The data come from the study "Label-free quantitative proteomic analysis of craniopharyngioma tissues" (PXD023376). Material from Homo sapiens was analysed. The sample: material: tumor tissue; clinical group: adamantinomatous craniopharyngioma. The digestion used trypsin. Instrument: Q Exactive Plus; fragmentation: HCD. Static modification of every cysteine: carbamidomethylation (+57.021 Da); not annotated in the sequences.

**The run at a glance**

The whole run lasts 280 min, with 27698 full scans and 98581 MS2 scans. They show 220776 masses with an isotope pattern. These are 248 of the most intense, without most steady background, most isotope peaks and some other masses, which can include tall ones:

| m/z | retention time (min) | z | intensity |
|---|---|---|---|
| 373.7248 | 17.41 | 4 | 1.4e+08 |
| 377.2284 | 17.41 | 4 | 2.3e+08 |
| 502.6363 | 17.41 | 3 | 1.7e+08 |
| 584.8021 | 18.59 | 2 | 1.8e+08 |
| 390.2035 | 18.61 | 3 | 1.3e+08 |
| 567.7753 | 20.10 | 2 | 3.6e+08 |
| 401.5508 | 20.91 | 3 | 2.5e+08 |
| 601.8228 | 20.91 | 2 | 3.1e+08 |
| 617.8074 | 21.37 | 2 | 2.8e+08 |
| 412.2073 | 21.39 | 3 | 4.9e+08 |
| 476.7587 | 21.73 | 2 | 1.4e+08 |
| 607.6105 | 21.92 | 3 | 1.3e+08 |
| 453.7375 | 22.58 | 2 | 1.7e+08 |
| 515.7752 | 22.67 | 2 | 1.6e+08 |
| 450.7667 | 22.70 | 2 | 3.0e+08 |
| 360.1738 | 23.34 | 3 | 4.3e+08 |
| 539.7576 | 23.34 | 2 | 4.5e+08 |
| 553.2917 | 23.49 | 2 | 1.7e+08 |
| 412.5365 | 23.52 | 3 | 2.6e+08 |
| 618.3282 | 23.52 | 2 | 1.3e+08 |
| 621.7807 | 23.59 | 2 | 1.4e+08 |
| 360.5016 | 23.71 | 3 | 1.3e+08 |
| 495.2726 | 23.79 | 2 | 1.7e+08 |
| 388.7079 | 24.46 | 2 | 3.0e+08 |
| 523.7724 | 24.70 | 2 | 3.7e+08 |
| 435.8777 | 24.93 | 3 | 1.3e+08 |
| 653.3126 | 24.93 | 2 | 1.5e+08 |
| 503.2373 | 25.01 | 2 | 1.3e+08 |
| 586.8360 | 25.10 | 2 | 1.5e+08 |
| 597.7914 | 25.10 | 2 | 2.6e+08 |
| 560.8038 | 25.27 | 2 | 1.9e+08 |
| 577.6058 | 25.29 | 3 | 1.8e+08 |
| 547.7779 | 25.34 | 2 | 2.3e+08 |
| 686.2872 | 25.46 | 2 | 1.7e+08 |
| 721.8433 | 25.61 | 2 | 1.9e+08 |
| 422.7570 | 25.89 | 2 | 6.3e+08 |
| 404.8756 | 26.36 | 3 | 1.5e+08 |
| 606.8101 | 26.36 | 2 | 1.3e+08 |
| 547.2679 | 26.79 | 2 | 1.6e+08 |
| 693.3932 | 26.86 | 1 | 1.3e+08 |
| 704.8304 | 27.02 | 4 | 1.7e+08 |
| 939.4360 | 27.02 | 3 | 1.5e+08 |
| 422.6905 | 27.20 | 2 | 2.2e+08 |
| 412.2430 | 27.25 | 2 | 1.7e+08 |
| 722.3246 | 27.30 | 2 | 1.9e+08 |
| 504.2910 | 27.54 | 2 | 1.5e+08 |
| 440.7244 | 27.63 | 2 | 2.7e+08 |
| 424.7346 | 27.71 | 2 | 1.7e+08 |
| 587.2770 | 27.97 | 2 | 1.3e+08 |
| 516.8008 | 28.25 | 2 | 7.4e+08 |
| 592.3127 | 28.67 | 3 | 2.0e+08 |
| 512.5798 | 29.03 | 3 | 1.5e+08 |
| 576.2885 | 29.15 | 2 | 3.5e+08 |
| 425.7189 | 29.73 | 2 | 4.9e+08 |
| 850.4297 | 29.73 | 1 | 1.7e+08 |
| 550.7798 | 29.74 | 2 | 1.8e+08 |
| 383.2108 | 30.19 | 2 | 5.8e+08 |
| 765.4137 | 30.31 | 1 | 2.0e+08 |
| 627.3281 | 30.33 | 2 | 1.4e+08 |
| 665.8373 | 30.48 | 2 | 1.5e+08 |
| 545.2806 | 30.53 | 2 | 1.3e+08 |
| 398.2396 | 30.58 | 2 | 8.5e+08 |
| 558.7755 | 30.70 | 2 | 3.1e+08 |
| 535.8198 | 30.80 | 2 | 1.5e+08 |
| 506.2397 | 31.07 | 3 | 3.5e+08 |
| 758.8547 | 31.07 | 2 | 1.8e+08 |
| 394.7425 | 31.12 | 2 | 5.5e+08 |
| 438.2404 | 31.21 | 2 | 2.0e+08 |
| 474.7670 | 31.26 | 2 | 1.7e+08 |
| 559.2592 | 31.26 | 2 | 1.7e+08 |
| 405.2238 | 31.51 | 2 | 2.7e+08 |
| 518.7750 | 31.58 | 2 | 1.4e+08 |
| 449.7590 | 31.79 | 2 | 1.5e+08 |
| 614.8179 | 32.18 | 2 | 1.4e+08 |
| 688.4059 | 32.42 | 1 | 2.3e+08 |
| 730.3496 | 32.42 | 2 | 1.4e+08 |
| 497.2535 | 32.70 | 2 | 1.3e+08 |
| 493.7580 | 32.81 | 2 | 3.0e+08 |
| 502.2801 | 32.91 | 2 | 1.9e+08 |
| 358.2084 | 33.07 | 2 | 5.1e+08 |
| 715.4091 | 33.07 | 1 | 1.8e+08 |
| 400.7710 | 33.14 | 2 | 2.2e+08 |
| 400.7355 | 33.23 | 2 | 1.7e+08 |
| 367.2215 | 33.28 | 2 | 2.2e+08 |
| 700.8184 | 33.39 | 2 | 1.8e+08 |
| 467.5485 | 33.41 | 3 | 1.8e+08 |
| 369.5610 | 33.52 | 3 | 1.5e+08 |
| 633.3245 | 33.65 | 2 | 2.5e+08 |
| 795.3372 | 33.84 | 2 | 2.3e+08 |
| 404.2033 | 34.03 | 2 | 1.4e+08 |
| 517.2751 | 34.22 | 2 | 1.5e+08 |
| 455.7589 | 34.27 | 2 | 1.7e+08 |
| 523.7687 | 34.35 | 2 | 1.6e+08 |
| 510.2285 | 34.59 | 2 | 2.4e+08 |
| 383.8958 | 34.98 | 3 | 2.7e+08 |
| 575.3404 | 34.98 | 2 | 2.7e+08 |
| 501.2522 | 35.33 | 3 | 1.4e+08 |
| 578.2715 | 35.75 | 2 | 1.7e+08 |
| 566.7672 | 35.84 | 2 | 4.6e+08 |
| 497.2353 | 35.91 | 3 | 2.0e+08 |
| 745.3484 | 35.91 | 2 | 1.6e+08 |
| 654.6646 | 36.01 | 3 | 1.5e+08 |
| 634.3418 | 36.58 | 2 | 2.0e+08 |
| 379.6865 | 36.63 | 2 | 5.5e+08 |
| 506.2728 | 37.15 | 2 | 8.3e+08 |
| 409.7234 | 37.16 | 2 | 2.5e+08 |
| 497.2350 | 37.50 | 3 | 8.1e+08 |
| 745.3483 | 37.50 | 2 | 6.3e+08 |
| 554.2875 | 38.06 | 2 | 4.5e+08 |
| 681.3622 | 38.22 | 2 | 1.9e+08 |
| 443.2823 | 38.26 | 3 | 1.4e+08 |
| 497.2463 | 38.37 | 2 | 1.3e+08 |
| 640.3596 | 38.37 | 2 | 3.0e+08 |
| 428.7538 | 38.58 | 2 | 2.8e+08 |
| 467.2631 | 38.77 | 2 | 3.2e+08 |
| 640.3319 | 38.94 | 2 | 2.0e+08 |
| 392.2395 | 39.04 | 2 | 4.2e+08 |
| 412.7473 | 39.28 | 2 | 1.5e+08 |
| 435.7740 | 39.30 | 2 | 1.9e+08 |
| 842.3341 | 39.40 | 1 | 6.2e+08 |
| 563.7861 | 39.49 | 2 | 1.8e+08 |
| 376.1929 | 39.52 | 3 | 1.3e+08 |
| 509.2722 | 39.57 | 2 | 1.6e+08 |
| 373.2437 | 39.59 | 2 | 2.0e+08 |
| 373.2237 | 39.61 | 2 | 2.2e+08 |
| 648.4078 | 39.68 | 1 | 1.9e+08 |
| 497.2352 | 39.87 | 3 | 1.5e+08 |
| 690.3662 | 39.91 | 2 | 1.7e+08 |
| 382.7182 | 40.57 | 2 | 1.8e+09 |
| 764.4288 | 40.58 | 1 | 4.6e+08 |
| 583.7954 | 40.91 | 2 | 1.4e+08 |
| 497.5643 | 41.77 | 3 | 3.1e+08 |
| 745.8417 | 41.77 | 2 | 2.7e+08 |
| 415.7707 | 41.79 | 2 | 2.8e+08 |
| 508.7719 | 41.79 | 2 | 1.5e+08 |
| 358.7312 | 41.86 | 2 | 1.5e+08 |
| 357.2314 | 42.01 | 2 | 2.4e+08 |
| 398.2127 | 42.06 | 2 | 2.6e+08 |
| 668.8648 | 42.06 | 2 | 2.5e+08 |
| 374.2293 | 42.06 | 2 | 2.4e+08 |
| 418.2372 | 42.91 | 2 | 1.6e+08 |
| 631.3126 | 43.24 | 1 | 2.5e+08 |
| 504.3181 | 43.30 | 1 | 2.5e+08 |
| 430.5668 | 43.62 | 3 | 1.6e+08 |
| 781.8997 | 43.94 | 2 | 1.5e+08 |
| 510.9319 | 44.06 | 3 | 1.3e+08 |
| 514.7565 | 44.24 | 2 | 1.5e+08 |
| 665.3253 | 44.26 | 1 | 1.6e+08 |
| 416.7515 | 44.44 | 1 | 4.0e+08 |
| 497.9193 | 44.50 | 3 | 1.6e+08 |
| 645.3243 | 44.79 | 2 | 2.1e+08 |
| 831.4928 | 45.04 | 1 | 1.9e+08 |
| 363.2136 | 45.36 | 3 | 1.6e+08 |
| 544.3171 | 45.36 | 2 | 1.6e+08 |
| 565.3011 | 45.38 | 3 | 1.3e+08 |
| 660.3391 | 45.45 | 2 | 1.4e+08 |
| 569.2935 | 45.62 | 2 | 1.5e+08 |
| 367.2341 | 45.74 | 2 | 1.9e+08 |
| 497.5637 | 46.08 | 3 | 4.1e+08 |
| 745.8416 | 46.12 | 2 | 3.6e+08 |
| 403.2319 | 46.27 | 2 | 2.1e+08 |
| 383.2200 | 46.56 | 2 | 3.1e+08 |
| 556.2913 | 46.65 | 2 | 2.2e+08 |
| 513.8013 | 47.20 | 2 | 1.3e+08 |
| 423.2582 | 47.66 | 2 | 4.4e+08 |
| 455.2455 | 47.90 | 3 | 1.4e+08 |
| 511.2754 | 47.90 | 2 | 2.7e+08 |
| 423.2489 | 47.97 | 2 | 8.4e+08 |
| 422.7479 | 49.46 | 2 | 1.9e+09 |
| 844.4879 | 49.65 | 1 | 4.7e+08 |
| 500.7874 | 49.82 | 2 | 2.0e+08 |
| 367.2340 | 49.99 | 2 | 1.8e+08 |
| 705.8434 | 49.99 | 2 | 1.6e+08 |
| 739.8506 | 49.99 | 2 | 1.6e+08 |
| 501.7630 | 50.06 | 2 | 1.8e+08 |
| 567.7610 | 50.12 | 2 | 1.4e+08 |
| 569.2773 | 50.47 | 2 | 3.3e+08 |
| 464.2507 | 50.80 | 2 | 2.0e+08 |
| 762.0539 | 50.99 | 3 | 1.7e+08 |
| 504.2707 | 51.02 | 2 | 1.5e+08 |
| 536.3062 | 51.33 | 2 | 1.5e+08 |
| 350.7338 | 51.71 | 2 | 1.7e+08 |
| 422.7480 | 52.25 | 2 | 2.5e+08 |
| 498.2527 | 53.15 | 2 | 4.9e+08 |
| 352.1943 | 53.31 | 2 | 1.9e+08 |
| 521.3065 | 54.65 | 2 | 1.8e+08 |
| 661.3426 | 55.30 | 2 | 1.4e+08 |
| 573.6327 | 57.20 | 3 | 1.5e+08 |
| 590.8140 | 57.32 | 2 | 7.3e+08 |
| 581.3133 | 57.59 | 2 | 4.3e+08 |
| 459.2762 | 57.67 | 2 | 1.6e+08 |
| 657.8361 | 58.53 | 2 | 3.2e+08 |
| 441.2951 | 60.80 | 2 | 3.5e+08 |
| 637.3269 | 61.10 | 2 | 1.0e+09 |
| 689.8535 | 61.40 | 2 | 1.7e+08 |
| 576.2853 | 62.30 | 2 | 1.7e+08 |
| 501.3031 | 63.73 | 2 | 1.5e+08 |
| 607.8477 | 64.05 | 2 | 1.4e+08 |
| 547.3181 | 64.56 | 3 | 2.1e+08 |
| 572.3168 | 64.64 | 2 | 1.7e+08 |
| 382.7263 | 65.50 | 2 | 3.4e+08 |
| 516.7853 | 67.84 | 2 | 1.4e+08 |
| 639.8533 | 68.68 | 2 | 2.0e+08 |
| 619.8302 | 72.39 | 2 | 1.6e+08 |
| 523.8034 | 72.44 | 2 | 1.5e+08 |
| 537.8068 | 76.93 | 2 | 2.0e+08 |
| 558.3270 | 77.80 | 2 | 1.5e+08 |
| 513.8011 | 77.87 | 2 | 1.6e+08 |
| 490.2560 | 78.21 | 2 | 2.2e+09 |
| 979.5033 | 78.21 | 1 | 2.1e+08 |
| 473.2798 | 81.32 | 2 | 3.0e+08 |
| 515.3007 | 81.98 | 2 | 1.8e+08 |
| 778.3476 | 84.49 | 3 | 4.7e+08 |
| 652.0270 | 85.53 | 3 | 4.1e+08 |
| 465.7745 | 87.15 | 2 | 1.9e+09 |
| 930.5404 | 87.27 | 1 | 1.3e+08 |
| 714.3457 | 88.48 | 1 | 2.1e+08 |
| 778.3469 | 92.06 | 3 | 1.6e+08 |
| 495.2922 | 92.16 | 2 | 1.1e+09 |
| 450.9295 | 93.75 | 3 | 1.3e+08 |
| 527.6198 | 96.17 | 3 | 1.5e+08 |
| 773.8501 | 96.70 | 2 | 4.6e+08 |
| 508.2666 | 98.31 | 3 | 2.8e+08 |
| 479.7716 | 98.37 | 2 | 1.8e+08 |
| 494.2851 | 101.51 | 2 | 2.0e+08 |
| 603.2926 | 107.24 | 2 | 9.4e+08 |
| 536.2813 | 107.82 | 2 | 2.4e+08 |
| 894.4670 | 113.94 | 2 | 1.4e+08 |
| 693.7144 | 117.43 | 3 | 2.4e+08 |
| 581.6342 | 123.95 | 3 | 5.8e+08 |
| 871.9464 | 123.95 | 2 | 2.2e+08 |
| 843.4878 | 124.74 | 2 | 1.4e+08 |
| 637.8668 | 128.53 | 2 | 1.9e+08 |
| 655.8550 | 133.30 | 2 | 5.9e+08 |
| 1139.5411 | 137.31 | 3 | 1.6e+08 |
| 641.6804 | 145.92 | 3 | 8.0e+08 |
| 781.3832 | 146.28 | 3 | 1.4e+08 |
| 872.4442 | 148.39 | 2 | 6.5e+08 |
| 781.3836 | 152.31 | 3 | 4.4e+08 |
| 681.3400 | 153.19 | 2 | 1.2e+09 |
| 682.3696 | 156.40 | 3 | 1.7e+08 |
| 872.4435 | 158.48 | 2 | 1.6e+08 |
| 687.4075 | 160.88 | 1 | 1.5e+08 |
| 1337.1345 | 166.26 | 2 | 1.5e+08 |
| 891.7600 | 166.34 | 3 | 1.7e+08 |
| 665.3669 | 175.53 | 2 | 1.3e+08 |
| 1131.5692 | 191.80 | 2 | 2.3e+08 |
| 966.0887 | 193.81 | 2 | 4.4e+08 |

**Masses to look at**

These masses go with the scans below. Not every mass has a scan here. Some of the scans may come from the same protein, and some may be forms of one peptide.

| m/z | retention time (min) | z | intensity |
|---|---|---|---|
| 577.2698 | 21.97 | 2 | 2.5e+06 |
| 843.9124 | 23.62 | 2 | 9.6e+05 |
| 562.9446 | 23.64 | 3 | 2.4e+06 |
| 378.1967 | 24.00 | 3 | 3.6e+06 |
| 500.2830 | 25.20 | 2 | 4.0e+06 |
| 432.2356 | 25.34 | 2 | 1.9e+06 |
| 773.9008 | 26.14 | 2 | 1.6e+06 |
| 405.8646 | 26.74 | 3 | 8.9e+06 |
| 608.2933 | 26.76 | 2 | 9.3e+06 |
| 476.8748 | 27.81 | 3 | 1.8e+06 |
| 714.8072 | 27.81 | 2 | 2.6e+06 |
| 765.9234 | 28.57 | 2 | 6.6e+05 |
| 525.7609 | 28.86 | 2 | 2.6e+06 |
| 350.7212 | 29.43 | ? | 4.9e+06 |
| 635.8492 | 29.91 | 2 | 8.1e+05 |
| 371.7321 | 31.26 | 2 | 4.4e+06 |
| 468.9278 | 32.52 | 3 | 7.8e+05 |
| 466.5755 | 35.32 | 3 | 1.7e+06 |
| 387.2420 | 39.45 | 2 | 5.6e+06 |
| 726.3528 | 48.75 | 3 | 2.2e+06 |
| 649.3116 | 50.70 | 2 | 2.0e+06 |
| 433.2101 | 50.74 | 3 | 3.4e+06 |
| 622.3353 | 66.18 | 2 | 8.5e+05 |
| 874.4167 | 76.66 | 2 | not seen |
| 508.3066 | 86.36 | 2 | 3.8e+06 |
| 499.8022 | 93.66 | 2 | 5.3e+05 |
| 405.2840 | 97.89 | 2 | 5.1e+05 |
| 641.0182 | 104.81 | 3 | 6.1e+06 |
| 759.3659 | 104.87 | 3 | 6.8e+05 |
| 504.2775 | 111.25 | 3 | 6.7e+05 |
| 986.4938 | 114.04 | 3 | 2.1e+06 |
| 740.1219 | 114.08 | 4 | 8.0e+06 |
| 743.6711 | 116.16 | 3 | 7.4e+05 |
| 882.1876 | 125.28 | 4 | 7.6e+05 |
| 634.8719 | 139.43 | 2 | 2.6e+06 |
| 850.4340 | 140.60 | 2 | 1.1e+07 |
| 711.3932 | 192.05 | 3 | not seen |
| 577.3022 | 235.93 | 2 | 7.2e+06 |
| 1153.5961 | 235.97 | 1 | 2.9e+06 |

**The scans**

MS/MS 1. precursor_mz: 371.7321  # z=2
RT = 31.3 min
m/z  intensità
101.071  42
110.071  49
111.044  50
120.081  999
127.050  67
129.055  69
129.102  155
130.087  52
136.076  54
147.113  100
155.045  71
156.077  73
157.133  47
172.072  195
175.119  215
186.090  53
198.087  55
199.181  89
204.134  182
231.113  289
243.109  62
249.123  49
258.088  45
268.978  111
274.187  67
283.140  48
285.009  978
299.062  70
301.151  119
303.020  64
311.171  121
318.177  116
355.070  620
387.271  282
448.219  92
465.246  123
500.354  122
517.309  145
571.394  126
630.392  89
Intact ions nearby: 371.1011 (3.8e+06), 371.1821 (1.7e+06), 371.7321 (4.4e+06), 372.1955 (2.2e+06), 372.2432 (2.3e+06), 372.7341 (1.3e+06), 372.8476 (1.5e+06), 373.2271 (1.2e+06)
Leading candidate: GNAILVR
Conf.: secure
From: Peptidyl-glycine alpha-amidating monooxygenase (PAM, P19021)
Peak identities: {"155.045": "b2-NH3+", "172.072": "b2+", "175.119": "y1+", "243.109": "b3+", "274.187": "y2+", "387.271": "y3+", "500.354": "y4+", "571.394": "y5+"}

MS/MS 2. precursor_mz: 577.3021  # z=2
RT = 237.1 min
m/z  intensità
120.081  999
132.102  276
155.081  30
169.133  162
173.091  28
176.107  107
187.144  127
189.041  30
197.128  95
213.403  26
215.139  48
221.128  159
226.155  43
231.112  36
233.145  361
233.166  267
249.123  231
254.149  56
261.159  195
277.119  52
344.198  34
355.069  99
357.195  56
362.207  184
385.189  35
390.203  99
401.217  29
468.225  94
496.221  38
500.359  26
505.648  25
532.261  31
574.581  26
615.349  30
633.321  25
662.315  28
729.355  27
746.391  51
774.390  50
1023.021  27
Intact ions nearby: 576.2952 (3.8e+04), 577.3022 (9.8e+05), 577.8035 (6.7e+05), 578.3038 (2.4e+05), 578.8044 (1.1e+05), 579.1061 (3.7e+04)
Leading candidate: IFEMGPVFTL
Conf.: secure
From: Cytochrome c oxidase subunit 2 (MT-CO2, P00403)
Peak identities: {"120.081": "imm. F", "132.102": "y1+", "155.081": "int GP", "169.133": "int PV-CO", "197.128": "int PV", "215.139": "y2-H2O+", "221.128": "int FT-CO", "231.112": "int FT-H2O", "233.145": "y2+", "233.166": "a2+", "249.123": "int FT", "254.149": "int GPV", "261.159": "b2+", "277.119": "int FE", "344.198": "int PVF", "362.207": "a3+", "385.189": "int MGPV", "390.203": "b3+", "401.217": "int GPVF", "615.349": "y6-H2O+", "746.391": "y7-H2O+", "774.390": "b7+"}

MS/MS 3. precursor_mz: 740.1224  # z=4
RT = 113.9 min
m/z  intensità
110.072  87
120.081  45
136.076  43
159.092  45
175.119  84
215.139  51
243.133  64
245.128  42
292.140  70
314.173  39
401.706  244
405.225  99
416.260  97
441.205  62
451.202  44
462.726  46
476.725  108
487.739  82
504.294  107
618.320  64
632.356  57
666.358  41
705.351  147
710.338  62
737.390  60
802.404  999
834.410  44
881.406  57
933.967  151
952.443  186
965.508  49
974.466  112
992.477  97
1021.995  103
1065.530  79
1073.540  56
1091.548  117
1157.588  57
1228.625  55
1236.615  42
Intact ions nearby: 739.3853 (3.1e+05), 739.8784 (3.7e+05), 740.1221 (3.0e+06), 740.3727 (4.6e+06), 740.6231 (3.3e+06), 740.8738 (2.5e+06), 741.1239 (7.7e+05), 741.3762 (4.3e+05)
Leading candidate: GPHLVQSDGTVPFWAHAGNAIPSSDQIR
Conf.: secure
From: Protein ERGIC-53 (LMAN1, P49257)
Peak identities: {"110.072": "imm. H", "120.081": "imm. F", "159.092": "imm. W", "175.119": "y1+", "245.128": "int PF", "292.140": "b3+", "401.706": "y7++", "405.225": "b4+", "416.260": "y3+", "487.739": "b10-H2O++", "504.294": "b5+", "618.320": "y5+", "632.356": "b6+", "705.351": "y6+", "710.338": "int PFWAHA", "802.404": "y7+", "834.410": "b8+", "933.967": "y17++", "974.466": "b10-H2O+", "992.477": "b10+", "1021.995": "b20++", "1073.540": "b11-H2O+", "1091.548": "b11+", "1157.588": "y11+", "1228.625": "y12+"}

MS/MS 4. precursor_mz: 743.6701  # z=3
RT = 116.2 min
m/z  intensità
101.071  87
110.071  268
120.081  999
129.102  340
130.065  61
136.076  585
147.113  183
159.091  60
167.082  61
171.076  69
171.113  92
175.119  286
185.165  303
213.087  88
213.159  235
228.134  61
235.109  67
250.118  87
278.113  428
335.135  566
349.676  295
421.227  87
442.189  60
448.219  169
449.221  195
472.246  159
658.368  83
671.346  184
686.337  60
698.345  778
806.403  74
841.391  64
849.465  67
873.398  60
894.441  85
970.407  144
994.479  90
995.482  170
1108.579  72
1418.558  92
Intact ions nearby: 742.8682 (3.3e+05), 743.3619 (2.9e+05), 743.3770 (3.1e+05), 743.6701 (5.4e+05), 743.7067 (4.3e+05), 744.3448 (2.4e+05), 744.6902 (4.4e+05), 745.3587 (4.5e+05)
Leading candidate: KEDGTFYEFGEDIPEAPER
Conf.: probable
From: Asparagine--tRNA ligase, cytoplasmic (NARS1, O43776)
Peak identities: {"120.081": "imm. F", "136.076": "imm. Y", "175.119": "y1+", "349.676": "y6++", "472.246": "y4+", "698.345": "y6+", "970.407": "b8+", "1418.558": "b12+"}

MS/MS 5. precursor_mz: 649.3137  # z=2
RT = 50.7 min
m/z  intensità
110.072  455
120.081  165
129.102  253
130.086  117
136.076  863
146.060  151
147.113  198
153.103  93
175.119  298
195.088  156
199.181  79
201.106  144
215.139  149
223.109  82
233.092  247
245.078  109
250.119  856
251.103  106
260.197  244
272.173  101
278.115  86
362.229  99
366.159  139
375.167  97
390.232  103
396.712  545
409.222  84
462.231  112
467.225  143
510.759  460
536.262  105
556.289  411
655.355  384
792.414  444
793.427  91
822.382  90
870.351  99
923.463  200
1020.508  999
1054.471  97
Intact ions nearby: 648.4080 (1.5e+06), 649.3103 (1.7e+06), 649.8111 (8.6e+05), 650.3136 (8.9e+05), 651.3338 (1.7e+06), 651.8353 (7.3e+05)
Leading candidate: NYPMHVFAYR
Conf.: secure
From: Peptidyl-glycine alpha-amidating monooxygenase (PAM, P19021)
Peak identities: {"110.072": "imm. H", "120.081": "imm. F", "136.076": "imm. Y", "175.119": "y1+", "250.119": "a2+", "278.115": "b2+", "366.159": "int PMH", "375.167": "b3+", "396.712": "y6++", "409.222": "y3+", "462.231": "y7++", "510.759": "y8++", "556.289": "y4+", "655.355": "y5+", "792.414": "y6+", "923.463": "y7+", "1020.508": "y8+"}

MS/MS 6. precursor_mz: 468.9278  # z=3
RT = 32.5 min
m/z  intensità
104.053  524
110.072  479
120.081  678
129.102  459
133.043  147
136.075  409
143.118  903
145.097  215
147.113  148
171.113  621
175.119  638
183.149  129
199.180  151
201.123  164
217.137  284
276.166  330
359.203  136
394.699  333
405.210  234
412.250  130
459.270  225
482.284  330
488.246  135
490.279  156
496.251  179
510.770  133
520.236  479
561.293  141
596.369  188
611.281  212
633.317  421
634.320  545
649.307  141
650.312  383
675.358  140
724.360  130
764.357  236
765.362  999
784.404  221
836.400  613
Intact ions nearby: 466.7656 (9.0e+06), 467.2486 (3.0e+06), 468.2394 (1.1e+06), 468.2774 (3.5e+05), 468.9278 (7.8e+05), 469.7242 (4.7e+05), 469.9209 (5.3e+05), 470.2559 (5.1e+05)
Leading candidate: LGITHVLNASHSR
Conf.: probable
From: Dual specificity protein phosphatase 26 (DUSP26, Q9BV47)
Peak identities: {"110.072": "imm. H", "143.118": "a2+", "171.113": "b2+", "175.119": "y1+", "510.770": "y9++", "561.293": "y10++", "784.404": "y7+"}

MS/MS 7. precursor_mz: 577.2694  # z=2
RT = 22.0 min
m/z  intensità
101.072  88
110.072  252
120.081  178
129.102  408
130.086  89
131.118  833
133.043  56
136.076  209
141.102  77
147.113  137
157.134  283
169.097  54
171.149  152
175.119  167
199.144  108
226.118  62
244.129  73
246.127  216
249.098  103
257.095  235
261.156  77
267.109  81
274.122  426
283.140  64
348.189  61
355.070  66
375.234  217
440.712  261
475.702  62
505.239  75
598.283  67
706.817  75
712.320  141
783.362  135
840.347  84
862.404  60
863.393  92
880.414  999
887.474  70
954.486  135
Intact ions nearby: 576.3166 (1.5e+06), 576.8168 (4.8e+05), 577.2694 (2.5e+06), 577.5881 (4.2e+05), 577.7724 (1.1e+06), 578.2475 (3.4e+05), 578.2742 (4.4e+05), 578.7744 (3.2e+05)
Leading candidate: LCPANSYSNK
Conf.: secure
From: Endosome/lysosome-associated apoptosis and autophagy regulator 1 (ELAPOR1, Q6UXG2)
Peak identities: {"129.102": "y1-H2O+", "130.086": "y1-NH3+", "133.043": "imm. C(cam)", "136.076": "imm. Y", "141.102": "int PA-CO", "147.113": "y1+", "169.097": "int PA", "244.129": "y2-NH3+", "246.127": "a2+", "261.156": "y2+", "274.122": "b2+", "283.140": "int PAN", "348.189": "y3+", "440.712": "y8++", "598.283": "y5+", "712.320": "y6+", "783.362": "y7+", "862.404": "y8-H2O+", "863.393": "y8-NH3+", "880.414": "y8+"}

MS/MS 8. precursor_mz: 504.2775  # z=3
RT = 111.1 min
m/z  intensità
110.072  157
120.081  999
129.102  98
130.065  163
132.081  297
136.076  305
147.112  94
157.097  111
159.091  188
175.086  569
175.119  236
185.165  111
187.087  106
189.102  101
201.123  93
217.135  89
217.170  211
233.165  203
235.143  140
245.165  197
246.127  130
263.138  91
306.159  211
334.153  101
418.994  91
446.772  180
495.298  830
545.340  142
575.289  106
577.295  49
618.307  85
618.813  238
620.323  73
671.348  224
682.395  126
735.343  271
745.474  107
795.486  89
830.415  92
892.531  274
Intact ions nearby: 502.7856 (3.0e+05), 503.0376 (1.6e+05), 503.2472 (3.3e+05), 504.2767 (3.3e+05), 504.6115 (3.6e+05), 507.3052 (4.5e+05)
Leading candidate: FWTSPPLHSLGLR
Conf.: secure
From: Stabilin-1 (STAB1, Q9NY15)
Peak identities: {"110.072": "imm. H", "120.081": "imm. F", "159.091": "imm. W", "175.119": "y1+", "201.123": "int SL", "306.159": "a2+", "334.153": "b2+", "446.772": "y8++", "495.298": "y9++", "545.340": "y5+", "682.395": "y6+", "795.486": "y7+", "892.531": "y8+"}

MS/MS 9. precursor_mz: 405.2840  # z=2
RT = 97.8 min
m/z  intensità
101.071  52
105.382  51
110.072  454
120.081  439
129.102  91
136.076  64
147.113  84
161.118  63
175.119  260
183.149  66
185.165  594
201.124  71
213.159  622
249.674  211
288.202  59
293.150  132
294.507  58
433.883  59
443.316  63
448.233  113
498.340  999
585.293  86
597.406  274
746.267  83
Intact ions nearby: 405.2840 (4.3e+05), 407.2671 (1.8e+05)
Leading candidate: VLVPLLR
Conf.: secure
From: Glucose-fructose oxidoreductase domain-containing protein 2 (GFOD2, Q3B7J2) (or a close relative)
Peak identities: {"175.119": "y1+", "185.165": "a2+", "213.159": "b2+", "249.674": "y4++", "288.202": "y2+", "498.340": "y4+", "597.406": "y5+"}

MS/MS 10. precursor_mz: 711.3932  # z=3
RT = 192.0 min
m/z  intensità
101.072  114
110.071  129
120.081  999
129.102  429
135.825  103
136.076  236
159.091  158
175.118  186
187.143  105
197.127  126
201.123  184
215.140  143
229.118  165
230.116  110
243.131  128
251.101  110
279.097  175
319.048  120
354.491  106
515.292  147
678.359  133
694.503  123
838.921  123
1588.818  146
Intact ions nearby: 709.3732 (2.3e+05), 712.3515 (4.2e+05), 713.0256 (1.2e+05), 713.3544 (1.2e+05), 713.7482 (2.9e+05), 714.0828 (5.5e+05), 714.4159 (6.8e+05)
Leading candidate: none found

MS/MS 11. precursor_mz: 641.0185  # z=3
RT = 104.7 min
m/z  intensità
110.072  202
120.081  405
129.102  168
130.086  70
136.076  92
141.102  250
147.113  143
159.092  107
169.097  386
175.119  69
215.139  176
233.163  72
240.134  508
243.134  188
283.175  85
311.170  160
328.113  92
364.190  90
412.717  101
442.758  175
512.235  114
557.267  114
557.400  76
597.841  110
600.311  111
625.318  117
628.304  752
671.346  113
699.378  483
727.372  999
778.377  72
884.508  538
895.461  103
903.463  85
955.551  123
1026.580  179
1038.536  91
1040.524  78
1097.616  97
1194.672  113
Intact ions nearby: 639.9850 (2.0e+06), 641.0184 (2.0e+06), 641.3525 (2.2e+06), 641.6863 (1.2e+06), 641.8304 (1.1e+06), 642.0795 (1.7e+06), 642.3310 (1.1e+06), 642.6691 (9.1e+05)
Leading candidate: REEAAAVPAAAPDDLALLK
Conf.: secure
From: Protein LYRIC (MTDH, Q86UE4)
Peak identities: {"129.102": "y1-H2O+", "130.086": "y1-NH3+", "141.102": "int PA-CO", "147.113": "y1+", "169.097": "int PA", "240.134": "int PAA", "311.170": "int PAAA", "328.113": "int PDD", "364.190": "b7++", "412.717": "b8++", "442.758": "y8++", "512.235": "int PDDLA", "557.267": "b5+", "557.400": "y5+", "597.841": "y12++", "600.311": "a6+", "625.318": "int PDDLAL", "628.304": "b6+", "699.378": "a7+", "727.372": "b7+", "884.508": "y8+", "895.461": "b9+", "955.551": "y9+", "1026.580": "y10+", "1097.616": "y11+", "1194.672": "y12+"}

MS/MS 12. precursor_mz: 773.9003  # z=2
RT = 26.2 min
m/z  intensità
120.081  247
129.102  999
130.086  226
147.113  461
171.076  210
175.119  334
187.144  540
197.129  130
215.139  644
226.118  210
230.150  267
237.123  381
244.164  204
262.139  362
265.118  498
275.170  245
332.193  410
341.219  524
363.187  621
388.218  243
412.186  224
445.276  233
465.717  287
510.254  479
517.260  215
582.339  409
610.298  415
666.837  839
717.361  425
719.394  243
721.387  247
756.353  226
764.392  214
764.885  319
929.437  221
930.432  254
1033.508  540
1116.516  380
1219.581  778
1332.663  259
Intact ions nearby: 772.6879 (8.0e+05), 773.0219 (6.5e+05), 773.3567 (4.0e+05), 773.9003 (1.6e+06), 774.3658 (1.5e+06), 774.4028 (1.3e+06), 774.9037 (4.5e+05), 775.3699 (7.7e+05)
Leading candidate: LTIGEGQQ(+0.98)HHLGGAK
Conf.: uncertain
Other contenders: LTIGEGQ(+0.98)QHHLGGAK (uncertain)
From: Fibrinogen gamma chain (FGG, P02679)
Peak identities (top candidate): {"129.102": "y1-H2O+", "130.086": "y1-NH3+", "147.113": "y1+", "187.144": "a2+", "197.129": "b2-H2O+", "215.139": "b2+", "275.170": "y3+", "332.193": "y4+", "445.276": "y5+", "517.260": "y10++", "582.339": "y6+", "610.298": "y12++", "666.837": "y13++", "717.361": "y14++", "719.394": "y7+", "1033.508": "y10+", "1219.581": "y12+", "1332.663": "y13+"}

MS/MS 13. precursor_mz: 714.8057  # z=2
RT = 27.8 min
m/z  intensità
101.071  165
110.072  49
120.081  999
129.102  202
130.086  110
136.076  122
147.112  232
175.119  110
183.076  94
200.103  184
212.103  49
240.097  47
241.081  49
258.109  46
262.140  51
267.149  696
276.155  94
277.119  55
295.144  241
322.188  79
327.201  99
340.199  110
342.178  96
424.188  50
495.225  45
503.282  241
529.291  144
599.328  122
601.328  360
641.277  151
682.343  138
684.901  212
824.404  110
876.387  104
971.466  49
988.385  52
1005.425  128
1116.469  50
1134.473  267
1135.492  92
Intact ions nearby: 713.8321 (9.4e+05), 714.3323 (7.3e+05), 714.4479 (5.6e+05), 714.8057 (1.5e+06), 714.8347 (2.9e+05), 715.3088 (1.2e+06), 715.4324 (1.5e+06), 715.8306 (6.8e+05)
Leading candidate: FFEECDPNKDK
Conf.: secure
From: SPARC-like protein 1 (SPARCL1, Q14515)
Peak identities: {"120.081": "imm. F", "129.102": "y1-H2O+", "130.086": "y1-NH3+", "147.112": "y1+", "212.103": "int PN", "262.140": "y2+", "267.149": "a2+", "277.119": "int FE", "295.144": "b2+", "340.199": "int PNK", "424.188": "b3+", "601.328": "y5+", "641.277": "y10++", "876.387": "y7+", "1005.425": "y8+", "1116.469": "y9-H2O+", "1134.473": "y9+"}

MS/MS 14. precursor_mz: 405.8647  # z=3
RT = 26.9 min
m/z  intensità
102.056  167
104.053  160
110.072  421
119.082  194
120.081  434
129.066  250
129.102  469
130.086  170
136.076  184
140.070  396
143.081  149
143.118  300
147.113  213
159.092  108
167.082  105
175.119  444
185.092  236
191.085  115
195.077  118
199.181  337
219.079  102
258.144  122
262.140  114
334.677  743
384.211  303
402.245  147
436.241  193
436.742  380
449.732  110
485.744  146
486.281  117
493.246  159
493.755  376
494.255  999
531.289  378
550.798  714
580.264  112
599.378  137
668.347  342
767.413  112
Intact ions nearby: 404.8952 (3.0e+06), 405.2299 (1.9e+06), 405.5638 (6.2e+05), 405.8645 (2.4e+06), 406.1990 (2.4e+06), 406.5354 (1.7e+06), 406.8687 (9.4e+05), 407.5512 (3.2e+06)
Leading candidate: ETSMVHELNR
Conf.: secure
From: Protein transport protein Sec61 subunit alpha isoform 1 (SEC61A1, P61619)
Peak identities: {"102.056": "a1+", "104.053": "imm. M", "110.072": "imm. H", "175.119": "y1+", "334.677": "y5++", "384.211": "y6++", "402.245": "y3+", "449.732": "y7++", "493.246": "y8++", "531.289": "y4+", "668.347": "y5+", "767.413": "y6+"}

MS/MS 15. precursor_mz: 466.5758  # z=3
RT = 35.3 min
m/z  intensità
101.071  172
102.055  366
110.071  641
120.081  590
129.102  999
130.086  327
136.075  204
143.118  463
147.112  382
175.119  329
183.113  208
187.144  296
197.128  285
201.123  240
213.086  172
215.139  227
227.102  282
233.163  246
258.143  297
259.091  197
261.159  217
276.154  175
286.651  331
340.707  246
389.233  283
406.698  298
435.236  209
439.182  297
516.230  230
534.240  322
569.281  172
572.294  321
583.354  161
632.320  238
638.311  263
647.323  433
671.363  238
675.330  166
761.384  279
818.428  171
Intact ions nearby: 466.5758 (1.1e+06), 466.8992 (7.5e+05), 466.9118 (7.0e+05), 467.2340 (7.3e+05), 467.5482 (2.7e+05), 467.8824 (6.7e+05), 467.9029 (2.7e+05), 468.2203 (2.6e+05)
Leading candidate: AKPEPDILEEEK
Conf.: probable
From: Transmembrane protein 192 (TMEM192, Q8IY95)
Peak identities: {"102.055": "imm. E", "129.102": "y1-H2O+", "130.086": "y1-NH3+", "147.112": "y1+", "183.113": "b2-NH3+", "258.143": "y2-H2O+", "276.154": "y2+", "439.182": "int PEPD", "516.230": "y4-H2O+", "534.240": "y4+", "638.311": "b6+", "647.323": "y5+"}

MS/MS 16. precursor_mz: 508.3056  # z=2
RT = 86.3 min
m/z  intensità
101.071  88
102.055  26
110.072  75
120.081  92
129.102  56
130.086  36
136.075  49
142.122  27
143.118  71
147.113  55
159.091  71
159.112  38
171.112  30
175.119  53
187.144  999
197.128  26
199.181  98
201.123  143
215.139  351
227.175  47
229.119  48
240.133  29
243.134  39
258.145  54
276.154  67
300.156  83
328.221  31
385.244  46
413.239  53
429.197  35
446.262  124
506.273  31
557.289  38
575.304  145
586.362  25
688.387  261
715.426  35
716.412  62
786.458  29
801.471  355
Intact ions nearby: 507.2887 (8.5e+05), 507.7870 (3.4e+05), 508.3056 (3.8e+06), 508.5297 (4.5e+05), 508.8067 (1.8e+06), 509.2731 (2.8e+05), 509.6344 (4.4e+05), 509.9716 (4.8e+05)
Leading candidate: TLILEGLEK
Conf.: secure
From: von Willebrand factor A domain-containing protein 8 (VWA8, A3KMH1)
Peak identities: {"102.055": "imm. E", "129.102": "y1-H2O+", "130.086": "y1-NH3+", "143.118": "int GL-CO", "147.113": "y1+", "171.112": "int GL", "187.144": "a2+", "197.128": "b2-H2O+", "199.181": "int LI-CO", "215.139": "b2+", "227.175": "int LI", "243.134": "int LE", "258.145": "y2-H2O+", "276.154": "y2+", "300.156": "int LEG", "328.221": "b3+", "413.239": "int ILEG", "429.197": "int EGLE", "446.262": "y4+", "557.289": "y5-H2O+", "575.304": "y5+", "688.387": "y6+", "801.471": "y7+"}

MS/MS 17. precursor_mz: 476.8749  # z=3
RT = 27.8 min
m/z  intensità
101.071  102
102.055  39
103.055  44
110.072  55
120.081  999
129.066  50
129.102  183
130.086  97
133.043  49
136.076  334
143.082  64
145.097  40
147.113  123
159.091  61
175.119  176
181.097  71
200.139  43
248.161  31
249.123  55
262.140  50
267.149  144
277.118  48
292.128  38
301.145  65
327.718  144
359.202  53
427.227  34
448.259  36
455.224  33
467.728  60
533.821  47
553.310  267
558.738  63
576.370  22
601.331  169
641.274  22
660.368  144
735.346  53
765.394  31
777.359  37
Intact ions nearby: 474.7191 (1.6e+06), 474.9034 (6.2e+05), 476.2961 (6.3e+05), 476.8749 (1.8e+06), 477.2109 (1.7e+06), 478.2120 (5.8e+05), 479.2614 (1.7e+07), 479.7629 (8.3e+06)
Same neutral mass as scan 13, at another charge and at about the same time. Recurring here: scan 13's y1+, y2+, y5+ and y10++.
Leading candidate: FFEECDPNKDK
Conf.: probable
From: SPARC-like protein 1 (SPARCL1, Q14515)
Peak identities: {"102.055": "imm. E", "120.081": "imm. F", "129.102": "y1-H2O+", "130.086": "y1-NH3+", "133.043": "imm. C(cam)", "147.113": "y1+", "262.140": "y2+", "267.149": "a2+", "455.224": "int DPNK", "558.738": "y9-H2O++", "601.331": "y5+", "641.274": "y10++"}

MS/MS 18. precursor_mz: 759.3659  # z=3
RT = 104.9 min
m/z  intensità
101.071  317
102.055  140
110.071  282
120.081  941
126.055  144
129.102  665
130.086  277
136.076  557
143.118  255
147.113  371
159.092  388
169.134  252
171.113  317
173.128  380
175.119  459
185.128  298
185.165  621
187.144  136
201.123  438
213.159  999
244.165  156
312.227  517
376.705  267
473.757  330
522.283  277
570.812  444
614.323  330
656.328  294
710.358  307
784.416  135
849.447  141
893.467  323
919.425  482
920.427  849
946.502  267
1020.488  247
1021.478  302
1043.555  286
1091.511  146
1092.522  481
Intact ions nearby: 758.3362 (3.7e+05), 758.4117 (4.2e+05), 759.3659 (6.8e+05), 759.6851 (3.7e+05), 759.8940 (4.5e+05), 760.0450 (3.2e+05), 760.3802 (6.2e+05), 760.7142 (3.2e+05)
Leading candidate: none found

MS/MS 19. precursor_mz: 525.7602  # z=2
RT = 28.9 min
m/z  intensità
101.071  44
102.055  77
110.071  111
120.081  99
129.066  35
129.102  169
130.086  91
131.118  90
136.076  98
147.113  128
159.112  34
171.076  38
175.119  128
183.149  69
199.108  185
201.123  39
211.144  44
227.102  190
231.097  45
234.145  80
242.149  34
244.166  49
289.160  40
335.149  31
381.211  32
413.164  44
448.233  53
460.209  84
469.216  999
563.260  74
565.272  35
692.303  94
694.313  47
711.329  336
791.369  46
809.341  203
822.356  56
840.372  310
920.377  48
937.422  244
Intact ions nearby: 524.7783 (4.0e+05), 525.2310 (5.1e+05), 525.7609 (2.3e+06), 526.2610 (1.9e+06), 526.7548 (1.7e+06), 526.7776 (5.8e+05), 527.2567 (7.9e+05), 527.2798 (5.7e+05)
Leading candidate: IPEGESGFSK
Conf.: secure
From: Endosome/lysosome-associated apoptosis and autophagy regulator 1 (ELAPOR1, Q6UXG2)
Peak identities: {"102.055": "imm. E", "120.081": "imm. F", "129.102": "y1-H2O+", "130.086": "y1-NH3+", "147.113": "y1+", "183.149": "a2+", "199.108": "int PE-CO", "211.144": "b2+", "227.102": "int PE", "234.145": "y2+", "381.211": "y3+", "413.164": "int PEGE", "460.209": "y9-H2O++", "469.216": "y9++", "711.329": "y7+", "822.356": "y8-H2O+", "840.372": "y8+", "937.422": "y9+"}

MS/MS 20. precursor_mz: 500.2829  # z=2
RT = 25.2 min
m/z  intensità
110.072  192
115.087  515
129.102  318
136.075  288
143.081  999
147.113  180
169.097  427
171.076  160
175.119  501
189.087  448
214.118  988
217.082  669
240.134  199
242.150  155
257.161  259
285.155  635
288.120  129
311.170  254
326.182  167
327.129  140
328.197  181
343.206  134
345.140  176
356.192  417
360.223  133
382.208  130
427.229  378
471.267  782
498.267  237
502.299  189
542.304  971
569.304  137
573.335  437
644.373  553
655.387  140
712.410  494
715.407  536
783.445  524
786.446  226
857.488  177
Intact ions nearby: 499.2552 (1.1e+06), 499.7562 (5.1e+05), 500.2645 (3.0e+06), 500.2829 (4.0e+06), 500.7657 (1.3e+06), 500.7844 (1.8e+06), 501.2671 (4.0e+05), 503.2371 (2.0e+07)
Leading candidate: KSEIAAGPAR
Conf.: secure
From: Probable E3 SUMO-protein ligase RNF212 (RNF212, Q495C1)
Peak identities: {"175.119": "y1+", "326.182": "y3-NH3+", "328.197": "y7++", "343.206": "y3+", "427.229": "y9-H2O++", "471.267": "y5+", "542.304": "y6+", "655.387": "y7+"}

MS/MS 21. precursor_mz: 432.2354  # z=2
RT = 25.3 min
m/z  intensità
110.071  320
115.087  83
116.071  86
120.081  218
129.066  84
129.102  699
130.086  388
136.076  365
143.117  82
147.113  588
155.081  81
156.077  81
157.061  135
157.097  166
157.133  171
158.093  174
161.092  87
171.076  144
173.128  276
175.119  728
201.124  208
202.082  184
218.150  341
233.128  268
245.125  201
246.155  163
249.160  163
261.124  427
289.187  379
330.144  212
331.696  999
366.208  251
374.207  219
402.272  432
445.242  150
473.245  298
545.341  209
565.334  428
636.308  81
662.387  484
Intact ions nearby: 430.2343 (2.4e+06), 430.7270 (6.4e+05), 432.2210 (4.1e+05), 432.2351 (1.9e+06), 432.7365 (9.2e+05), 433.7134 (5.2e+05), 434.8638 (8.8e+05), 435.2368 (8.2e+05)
Leading candidate: GGSPYIAAK
Conf.: secure
From: Mitochondrial import inner membrane translocase subunit TIM14 (DNAJC19, Q96DA6)
Peak identities: {"129.102": "y1-H2O+", "130.086": "y1-NH3+", "136.076": "imm. Y", "147.113": "y1+", "201.124": "y2-NH3+", "202.082": "b3+", "218.150": "y2+", "233.128": "int PY-CO", "261.124": "int PY", "289.187": "y3+", "331.696": "y6++", "366.208": "y7-H2O++", "374.207": "int PYI", "402.272": "y4+", "445.242": "int PYIA", "565.334": "y5+", "662.387": "y6+"}

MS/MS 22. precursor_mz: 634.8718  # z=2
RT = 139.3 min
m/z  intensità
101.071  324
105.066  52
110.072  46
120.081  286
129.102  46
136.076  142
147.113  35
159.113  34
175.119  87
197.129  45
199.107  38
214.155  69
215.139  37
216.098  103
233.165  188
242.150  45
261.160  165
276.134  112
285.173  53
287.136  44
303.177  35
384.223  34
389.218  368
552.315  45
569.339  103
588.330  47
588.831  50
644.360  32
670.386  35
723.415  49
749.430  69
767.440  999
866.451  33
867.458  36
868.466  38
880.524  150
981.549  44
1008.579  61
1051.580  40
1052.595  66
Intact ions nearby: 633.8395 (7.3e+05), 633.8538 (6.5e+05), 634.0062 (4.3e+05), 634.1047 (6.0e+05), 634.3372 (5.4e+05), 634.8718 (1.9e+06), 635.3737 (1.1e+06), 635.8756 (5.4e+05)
Leading candidate: LFQLPTPPLSR
Conf.: secure
From: Choline/ethanolaminephosphotransferase 1 (CEPT1, Q9Y6K0)
Peak identities: {"101.071": "imm. Q", "120.081": "imm. F", "175.119": "y1+", "199.107": "int PT", "214.155": "int QL-CO", "233.165": "a2+", "242.150": "int QL", "261.160": "b2+", "276.134": "int FQ", "285.173": "y5++", "384.223": "y7++", "389.218": "b3+", "552.315": "y5-NH3+", "569.339": "y5+", "670.386": "y6+", "749.430": "y7-H2O+", "767.440": "y7+", "880.524": "y8+", "1008.579": "y9+"}

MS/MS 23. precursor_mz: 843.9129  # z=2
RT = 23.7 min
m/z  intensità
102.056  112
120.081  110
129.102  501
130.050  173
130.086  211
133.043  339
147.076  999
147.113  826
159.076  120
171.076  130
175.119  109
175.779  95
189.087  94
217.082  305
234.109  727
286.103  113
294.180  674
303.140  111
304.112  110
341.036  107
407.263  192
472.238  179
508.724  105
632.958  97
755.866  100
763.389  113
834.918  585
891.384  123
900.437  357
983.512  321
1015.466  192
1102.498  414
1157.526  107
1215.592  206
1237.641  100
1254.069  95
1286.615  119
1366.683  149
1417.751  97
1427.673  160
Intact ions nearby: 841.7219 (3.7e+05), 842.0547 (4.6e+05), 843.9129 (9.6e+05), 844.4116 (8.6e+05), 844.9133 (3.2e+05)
Leading candidate: TGLEAISN(+0.98)HKETEEK
Conf.: secure
From: SPARC-like protein 1 (SPARCL1, Q14515)
Peak identities: {"102.056": "imm. E", "129.102": "y1-H2O+", "130.086": "y1-NH3+", "147.113": "y1+", "159.076": "b2+", "472.238": "b5+", "755.866": "y13-H2O++", "763.389": "y6+", "900.437": "y7+", "1015.466": "y8+", "1102.498": "y9+", "1215.592": "y10+", "1286.615": "y11+"}

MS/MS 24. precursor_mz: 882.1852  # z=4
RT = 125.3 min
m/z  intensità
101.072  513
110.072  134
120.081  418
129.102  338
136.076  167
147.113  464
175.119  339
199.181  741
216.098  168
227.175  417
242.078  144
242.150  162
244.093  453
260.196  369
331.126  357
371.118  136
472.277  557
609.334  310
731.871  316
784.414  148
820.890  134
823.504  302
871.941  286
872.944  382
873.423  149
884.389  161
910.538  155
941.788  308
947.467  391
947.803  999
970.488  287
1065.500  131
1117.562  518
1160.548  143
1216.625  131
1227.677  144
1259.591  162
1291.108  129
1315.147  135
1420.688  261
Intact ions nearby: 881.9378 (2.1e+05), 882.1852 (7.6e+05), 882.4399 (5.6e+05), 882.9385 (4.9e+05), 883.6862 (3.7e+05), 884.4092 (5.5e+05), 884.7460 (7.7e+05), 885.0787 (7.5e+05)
Leading candidate: LLQDSGAPDGTLNIIHGQHEAVNFICDHPDIK via the M+1 peak
Conf.: favoured
Other contenders: LLQDSGAPDGTLN(+0.98)IIHGQHEAVNFICDHPDIK (outside chance)
From: Methylmalonate-semialdehyde/malonate-semialdehyde dehydrogenase [acylating], mitochondrial (ALDH6A1, Q02252), if the peptide is right
Peak identities (top candidate): {"101.072": "imm. Q", "110.072": "imm. H", "120.081": "imm. F", "129.102": "y1-H2O+", "147.113": "y1+", "199.181": "a2+", "216.098": "int SGA", "227.175": "b2+", "260.196": "y2+", "331.126": "int QDS", "472.277": "y4+", "609.334": "y5+", "884.389": "y7+", "947.467": "y25+++", "947.803": "y25+++ 13C", "1065.500": "y18++", "1420.688": "y25++"}

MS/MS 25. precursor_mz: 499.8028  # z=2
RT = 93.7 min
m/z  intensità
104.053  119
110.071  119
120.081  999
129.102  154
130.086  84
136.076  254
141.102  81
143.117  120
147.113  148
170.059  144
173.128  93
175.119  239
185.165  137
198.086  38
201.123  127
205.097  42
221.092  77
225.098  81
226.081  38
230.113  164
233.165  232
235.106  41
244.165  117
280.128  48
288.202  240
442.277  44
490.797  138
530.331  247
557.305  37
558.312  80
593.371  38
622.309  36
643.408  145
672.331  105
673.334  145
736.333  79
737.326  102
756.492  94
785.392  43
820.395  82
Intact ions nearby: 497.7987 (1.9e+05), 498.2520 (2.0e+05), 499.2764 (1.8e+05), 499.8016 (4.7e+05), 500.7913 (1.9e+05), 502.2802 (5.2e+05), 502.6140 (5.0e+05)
Leading candidate: QNLLLELR
Conf.: secure
From: BBSome complex member BBS2 (BBS2, Q9BXC9)
Peak identities: {"175.119": "y1+", "225.098": "b2-H2O+", "226.081": "b2-NH3+", "288.202": "y2+", "490.797": "precursor-H2O++", "530.331": "y4+", "643.408": "y5+", "756.492": "y6+"}

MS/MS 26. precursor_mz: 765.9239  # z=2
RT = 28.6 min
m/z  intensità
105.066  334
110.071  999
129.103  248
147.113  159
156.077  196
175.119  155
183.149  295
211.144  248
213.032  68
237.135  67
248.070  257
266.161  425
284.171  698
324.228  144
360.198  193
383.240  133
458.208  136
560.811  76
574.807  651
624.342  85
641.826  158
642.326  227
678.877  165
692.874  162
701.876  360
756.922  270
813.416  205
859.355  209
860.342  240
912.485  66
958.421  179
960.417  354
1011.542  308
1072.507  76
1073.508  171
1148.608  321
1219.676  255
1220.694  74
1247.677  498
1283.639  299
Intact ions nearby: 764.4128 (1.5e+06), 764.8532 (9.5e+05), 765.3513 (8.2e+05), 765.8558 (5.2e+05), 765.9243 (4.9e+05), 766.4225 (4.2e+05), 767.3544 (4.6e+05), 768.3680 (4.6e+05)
Leading candidate: LLGEREDVVHVHK
Conf.: secure
From: Peptidyl-glycine alpha-amidating monooxygenase (PAM, P19021)
Peak identities: {"110.071": "imm. H", "129.103": "y1-H2O+", "147.113": "y1+", "237.135": "int VH", "266.161": "y2-H2O+", "284.171": "y2+", "383.240": "y3+", "574.807": "b10++", "624.342": "b11++", "692.874": "b12++", "756.922": "precursor-H2O++", "813.416": "b7+", "912.485": "b8+", "1011.542": "b9+", "1148.608": "b10+", "1219.676": "a11+", "1247.677": "b11+"}

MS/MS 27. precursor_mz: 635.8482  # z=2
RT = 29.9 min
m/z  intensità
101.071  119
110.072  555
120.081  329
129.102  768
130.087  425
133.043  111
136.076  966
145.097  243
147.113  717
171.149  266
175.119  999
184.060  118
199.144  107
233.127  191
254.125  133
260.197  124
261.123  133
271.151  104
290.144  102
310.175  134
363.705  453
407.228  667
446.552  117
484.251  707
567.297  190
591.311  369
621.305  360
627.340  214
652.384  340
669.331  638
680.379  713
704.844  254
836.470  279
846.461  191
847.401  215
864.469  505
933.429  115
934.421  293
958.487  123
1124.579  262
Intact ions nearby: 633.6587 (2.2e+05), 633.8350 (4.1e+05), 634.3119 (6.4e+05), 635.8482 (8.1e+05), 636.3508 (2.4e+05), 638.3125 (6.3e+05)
Leading candidate: NRPAGAIPSPYK
Conf.: secure
From: Gremlin-2 (GREM2, Q9H772)
Peak identities: {"129.102": "y1-H2O+", "130.087": "y1-NH3+", "136.076": "imm. Y", "147.113": "y1+", "233.127": "int PY-CO", "254.125": "b2-NH3+", "261.123": "int PY", "271.151": "b2+", "310.175": "y2+", "407.228": "y3+", "567.297": "b6+", "591.311": "y5+", "627.340": "precursor-NH3++", "652.384": "a7+", "680.379": "b7+", "836.470": "a9+", "846.461": "b9-H2O+", "864.469": "b9+", "1124.579": "b11+"}

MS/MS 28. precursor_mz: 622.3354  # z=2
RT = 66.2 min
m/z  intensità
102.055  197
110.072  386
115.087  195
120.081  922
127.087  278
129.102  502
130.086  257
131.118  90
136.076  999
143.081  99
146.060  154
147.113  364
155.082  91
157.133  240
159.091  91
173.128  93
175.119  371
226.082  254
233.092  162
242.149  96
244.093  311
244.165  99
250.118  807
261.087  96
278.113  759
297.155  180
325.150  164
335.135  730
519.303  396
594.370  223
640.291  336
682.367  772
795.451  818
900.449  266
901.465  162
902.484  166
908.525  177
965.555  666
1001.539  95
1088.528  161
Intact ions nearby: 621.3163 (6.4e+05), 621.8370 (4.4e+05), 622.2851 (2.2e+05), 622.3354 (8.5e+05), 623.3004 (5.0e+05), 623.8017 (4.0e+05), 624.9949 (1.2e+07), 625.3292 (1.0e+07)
Leading candidate: GYNLIYRSTR via the M+1 peak
Conf.: secure
From: Transmembrane protein 192 (TMEM192, Q8IY95)
Peak identities: {"136.076": "imm. Y", "175.119": "y1+", "335.135": "b3+", "519.303": "y4+", "682.367": "y5+", "795.451": "y6+", "908.525": "y7+"}

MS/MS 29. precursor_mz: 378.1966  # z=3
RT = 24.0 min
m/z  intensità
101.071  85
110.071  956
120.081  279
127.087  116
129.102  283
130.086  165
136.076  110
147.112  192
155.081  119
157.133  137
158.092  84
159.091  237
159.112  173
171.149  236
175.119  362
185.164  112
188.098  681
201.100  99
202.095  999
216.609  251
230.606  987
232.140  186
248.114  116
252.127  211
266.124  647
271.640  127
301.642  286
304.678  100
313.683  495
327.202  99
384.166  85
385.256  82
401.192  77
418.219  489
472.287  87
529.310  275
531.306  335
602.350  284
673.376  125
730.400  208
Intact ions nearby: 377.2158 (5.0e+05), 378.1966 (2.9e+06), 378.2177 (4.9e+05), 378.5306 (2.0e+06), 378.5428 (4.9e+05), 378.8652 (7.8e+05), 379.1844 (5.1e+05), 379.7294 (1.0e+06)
Leading candidate: HGAHGAALWGR
Conf.: secure
From: Nephronectin (NPNT, Q6UXI9)
Peak identities: {"110.071": "imm. H", "158.092": "y1-NH3+", "159.091": "imm. W", "175.119": "y1+", "201.100": "y3-NH3++", "202.095": "b4++", "230.606": "b5++", "232.140": "y2+", "248.114": "b3-H2O+", "266.124": "b3+", "301.642": "b7++", "401.192": "y3-NH3+", "418.219": "y3+", "531.306": "y4+", "673.376": "y6+", "730.400": "y7+"}

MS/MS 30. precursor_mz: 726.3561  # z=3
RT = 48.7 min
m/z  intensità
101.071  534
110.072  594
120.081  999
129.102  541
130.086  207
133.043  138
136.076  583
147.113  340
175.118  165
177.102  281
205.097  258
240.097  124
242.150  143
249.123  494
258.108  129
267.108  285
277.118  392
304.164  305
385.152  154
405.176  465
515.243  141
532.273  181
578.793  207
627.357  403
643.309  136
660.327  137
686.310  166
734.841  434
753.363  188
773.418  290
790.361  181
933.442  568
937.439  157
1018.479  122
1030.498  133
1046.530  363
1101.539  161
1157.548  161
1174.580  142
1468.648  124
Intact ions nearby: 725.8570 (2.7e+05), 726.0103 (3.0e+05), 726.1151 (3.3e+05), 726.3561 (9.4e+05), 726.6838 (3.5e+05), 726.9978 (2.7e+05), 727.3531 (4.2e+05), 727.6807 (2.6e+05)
Leading candidate: GFVYLQPHSEHQGVVYCR via the M+1 peak
Conf.: favoured
Other contenders: GFVYLQ(+0.98)PHSEHQGVVYCR (outside chance)
From: Platelet-derived growth factor receptor-like protein (PDGFRL, Q15198), if the peptide is right
Peak identities (top candidate): {"101.071": "imm. Q", "110.072": "imm. H", "120.081": "imm. F", "133.043": "imm. C(cam)", "136.076": "imm. Y", "175.118": "y1+", "177.102": "a2+", "205.097": "b2+", "304.164": "b3+", "686.310": "y11++", "734.841": "y12++", "753.363": "y6+", "790.361": "y13-NH3++", "1018.479": "y8+", "1468.648": "y12+"}

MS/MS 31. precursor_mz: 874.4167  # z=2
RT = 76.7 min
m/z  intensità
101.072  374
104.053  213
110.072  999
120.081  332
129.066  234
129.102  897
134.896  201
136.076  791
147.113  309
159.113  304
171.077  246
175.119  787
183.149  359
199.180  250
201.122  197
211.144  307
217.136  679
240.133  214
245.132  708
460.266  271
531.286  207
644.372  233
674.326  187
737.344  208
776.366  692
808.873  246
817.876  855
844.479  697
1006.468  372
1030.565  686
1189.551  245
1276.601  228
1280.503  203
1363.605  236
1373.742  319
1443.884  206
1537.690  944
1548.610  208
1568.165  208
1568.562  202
Leading candidate: LPSSSSGDQLGSGDWVR
Conf.: secure
From: Beta-sarcoglycan (SGCB, Q16585)
Peak identities: {"101.072": "imm. Q", "175.119": "y1+", "183.149": "a2+", "211.144": "b2+", "460.266": "y3+", "776.366": "y7+", "808.873": "y16-H2O++", "817.876": "y16++", "1189.551": "y11+", "1276.601": "y12+", "1363.605": "y13+", "1537.690": "y15+"}

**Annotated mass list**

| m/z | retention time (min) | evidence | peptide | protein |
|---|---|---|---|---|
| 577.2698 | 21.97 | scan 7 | LCPANSYSNK | ELAPOR1 |
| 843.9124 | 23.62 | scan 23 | TGLEAISN(+0.98)HKETEEK | SPARCL1 |
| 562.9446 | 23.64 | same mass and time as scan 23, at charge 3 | TGLEAISN(+0.98)HKETEEK | SPARCL1 |
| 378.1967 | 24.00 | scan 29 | HGAHGAALWGR | NPNT |
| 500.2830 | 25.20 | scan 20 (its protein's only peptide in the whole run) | KSEIAAGPAR | RNF212 (rests on one peptide) |
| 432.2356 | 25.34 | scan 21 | GGSPYIAAK | DNAJC19 |
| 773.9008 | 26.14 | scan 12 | LTIGEGQQ(+0.98)HHLGGAK (site uncertain) | FGG |
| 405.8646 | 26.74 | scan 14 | ETSMVHELNR | SEC61A1 |
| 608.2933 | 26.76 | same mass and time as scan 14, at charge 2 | ETSMVHELNR | SEC61A1 |
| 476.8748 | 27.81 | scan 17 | FFEECDPNKDK | SPARCL1 |
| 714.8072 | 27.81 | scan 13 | FFEECDPNKDK | SPARCL1 |
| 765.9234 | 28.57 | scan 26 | LLGEREDVVHVHK | PAM |
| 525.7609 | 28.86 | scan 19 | IPEGESGFSK | ELAPOR1 |
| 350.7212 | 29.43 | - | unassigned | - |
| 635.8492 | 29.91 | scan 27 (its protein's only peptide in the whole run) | NRPAGAIPSPYK | GREM2 (rests on one peptide) |
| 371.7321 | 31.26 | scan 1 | GNAILVR | PAM |
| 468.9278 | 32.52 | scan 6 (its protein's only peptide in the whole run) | LGITHVLNASHSR | DUSP26 (rests on one peptide) |
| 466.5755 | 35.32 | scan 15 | AKPEPDILEEEK | TMEM192 |
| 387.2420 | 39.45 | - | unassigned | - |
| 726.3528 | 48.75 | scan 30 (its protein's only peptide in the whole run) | GFVYLQPHSEHQGVVYCR via the M+1 peak (uncertain) | PDGFRL, if the peptide is right (rests on one peptide) |
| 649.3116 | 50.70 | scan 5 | NYPMHVFAYR | PAM |
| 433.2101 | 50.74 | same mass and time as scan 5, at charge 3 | NYPMHVFAYR | PAM |
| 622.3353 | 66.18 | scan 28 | GYNLIYRSTR via the M+1 peak | TMEM192 |
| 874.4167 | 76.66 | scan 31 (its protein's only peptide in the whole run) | LPSSSSGDQLGSGDWVR | SGCB (rests on one peptide) |
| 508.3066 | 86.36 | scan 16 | TLILEGLEK | VWA8 |
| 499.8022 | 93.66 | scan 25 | QNLLLELR | BBS2 |
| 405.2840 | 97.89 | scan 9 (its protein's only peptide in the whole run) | VLVPLLR | GFOD2 (or a close relative) (rests on one peptide) |
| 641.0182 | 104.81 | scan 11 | REEAAAVPAAAPDDLALLK | MTDH |
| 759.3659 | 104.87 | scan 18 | unassigned | - |
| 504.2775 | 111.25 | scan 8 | FWTSPPLHSLGLR | STAB1 |
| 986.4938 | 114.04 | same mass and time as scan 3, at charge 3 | GPHLVQSDGTVPFWAHAGNAIPSSDQIR | LMAN1 |
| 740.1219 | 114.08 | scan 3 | GPHLVQSDGTVPFWAHAGNAIPSSDQIR | LMAN1 |
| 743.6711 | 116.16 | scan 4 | KEDGTFYEFGEDIPEAPER | NARS1 |
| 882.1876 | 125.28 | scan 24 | LLQDSGAPDGTLNIIHGQHEAVNFICDHPDIK via the M+1 peak (uncertain) | ALDH6A1, if the peptide is right |
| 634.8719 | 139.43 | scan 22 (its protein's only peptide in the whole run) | LFQLPTPPLSR | CEPT1 (rests on one peptide) |
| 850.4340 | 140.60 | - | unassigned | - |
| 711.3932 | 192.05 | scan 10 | unassigned | - |
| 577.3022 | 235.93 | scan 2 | IFEMGPVFTL | MT-CO2 |
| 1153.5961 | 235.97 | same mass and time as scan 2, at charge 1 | IFEMGPVFTL | MT-CO2 |

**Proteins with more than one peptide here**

- Scans 1, 5 and 26: 3 peptides of Peptidyl-glycine alpha-amidating monooxygenase (PAM, P19021). These scans cover residues 226-235, 397-409 and 449-455 of its 973 residues.
- Scans 7 and 19: 2 peptides of Endosome/lysosome-associated apoptosis and autophagy regulator 1 (ELAPOR1, Q6UXG2). These scans cover residues 294-303 and 723-732 of its 1013 residues.
- Scans 13, 17 and 23: 2 peptides of SPARC-like protein 1 (SPARCL1, Q14515). These scans cover residues 300-314 and 630-640 of its 664 residues.
- Scans 15 and 28: 2 peptides of Transmembrane protein 192 (TMEM192, Q8IY95). These scans cover residues 125-134 and 200-211 of its 271 residues.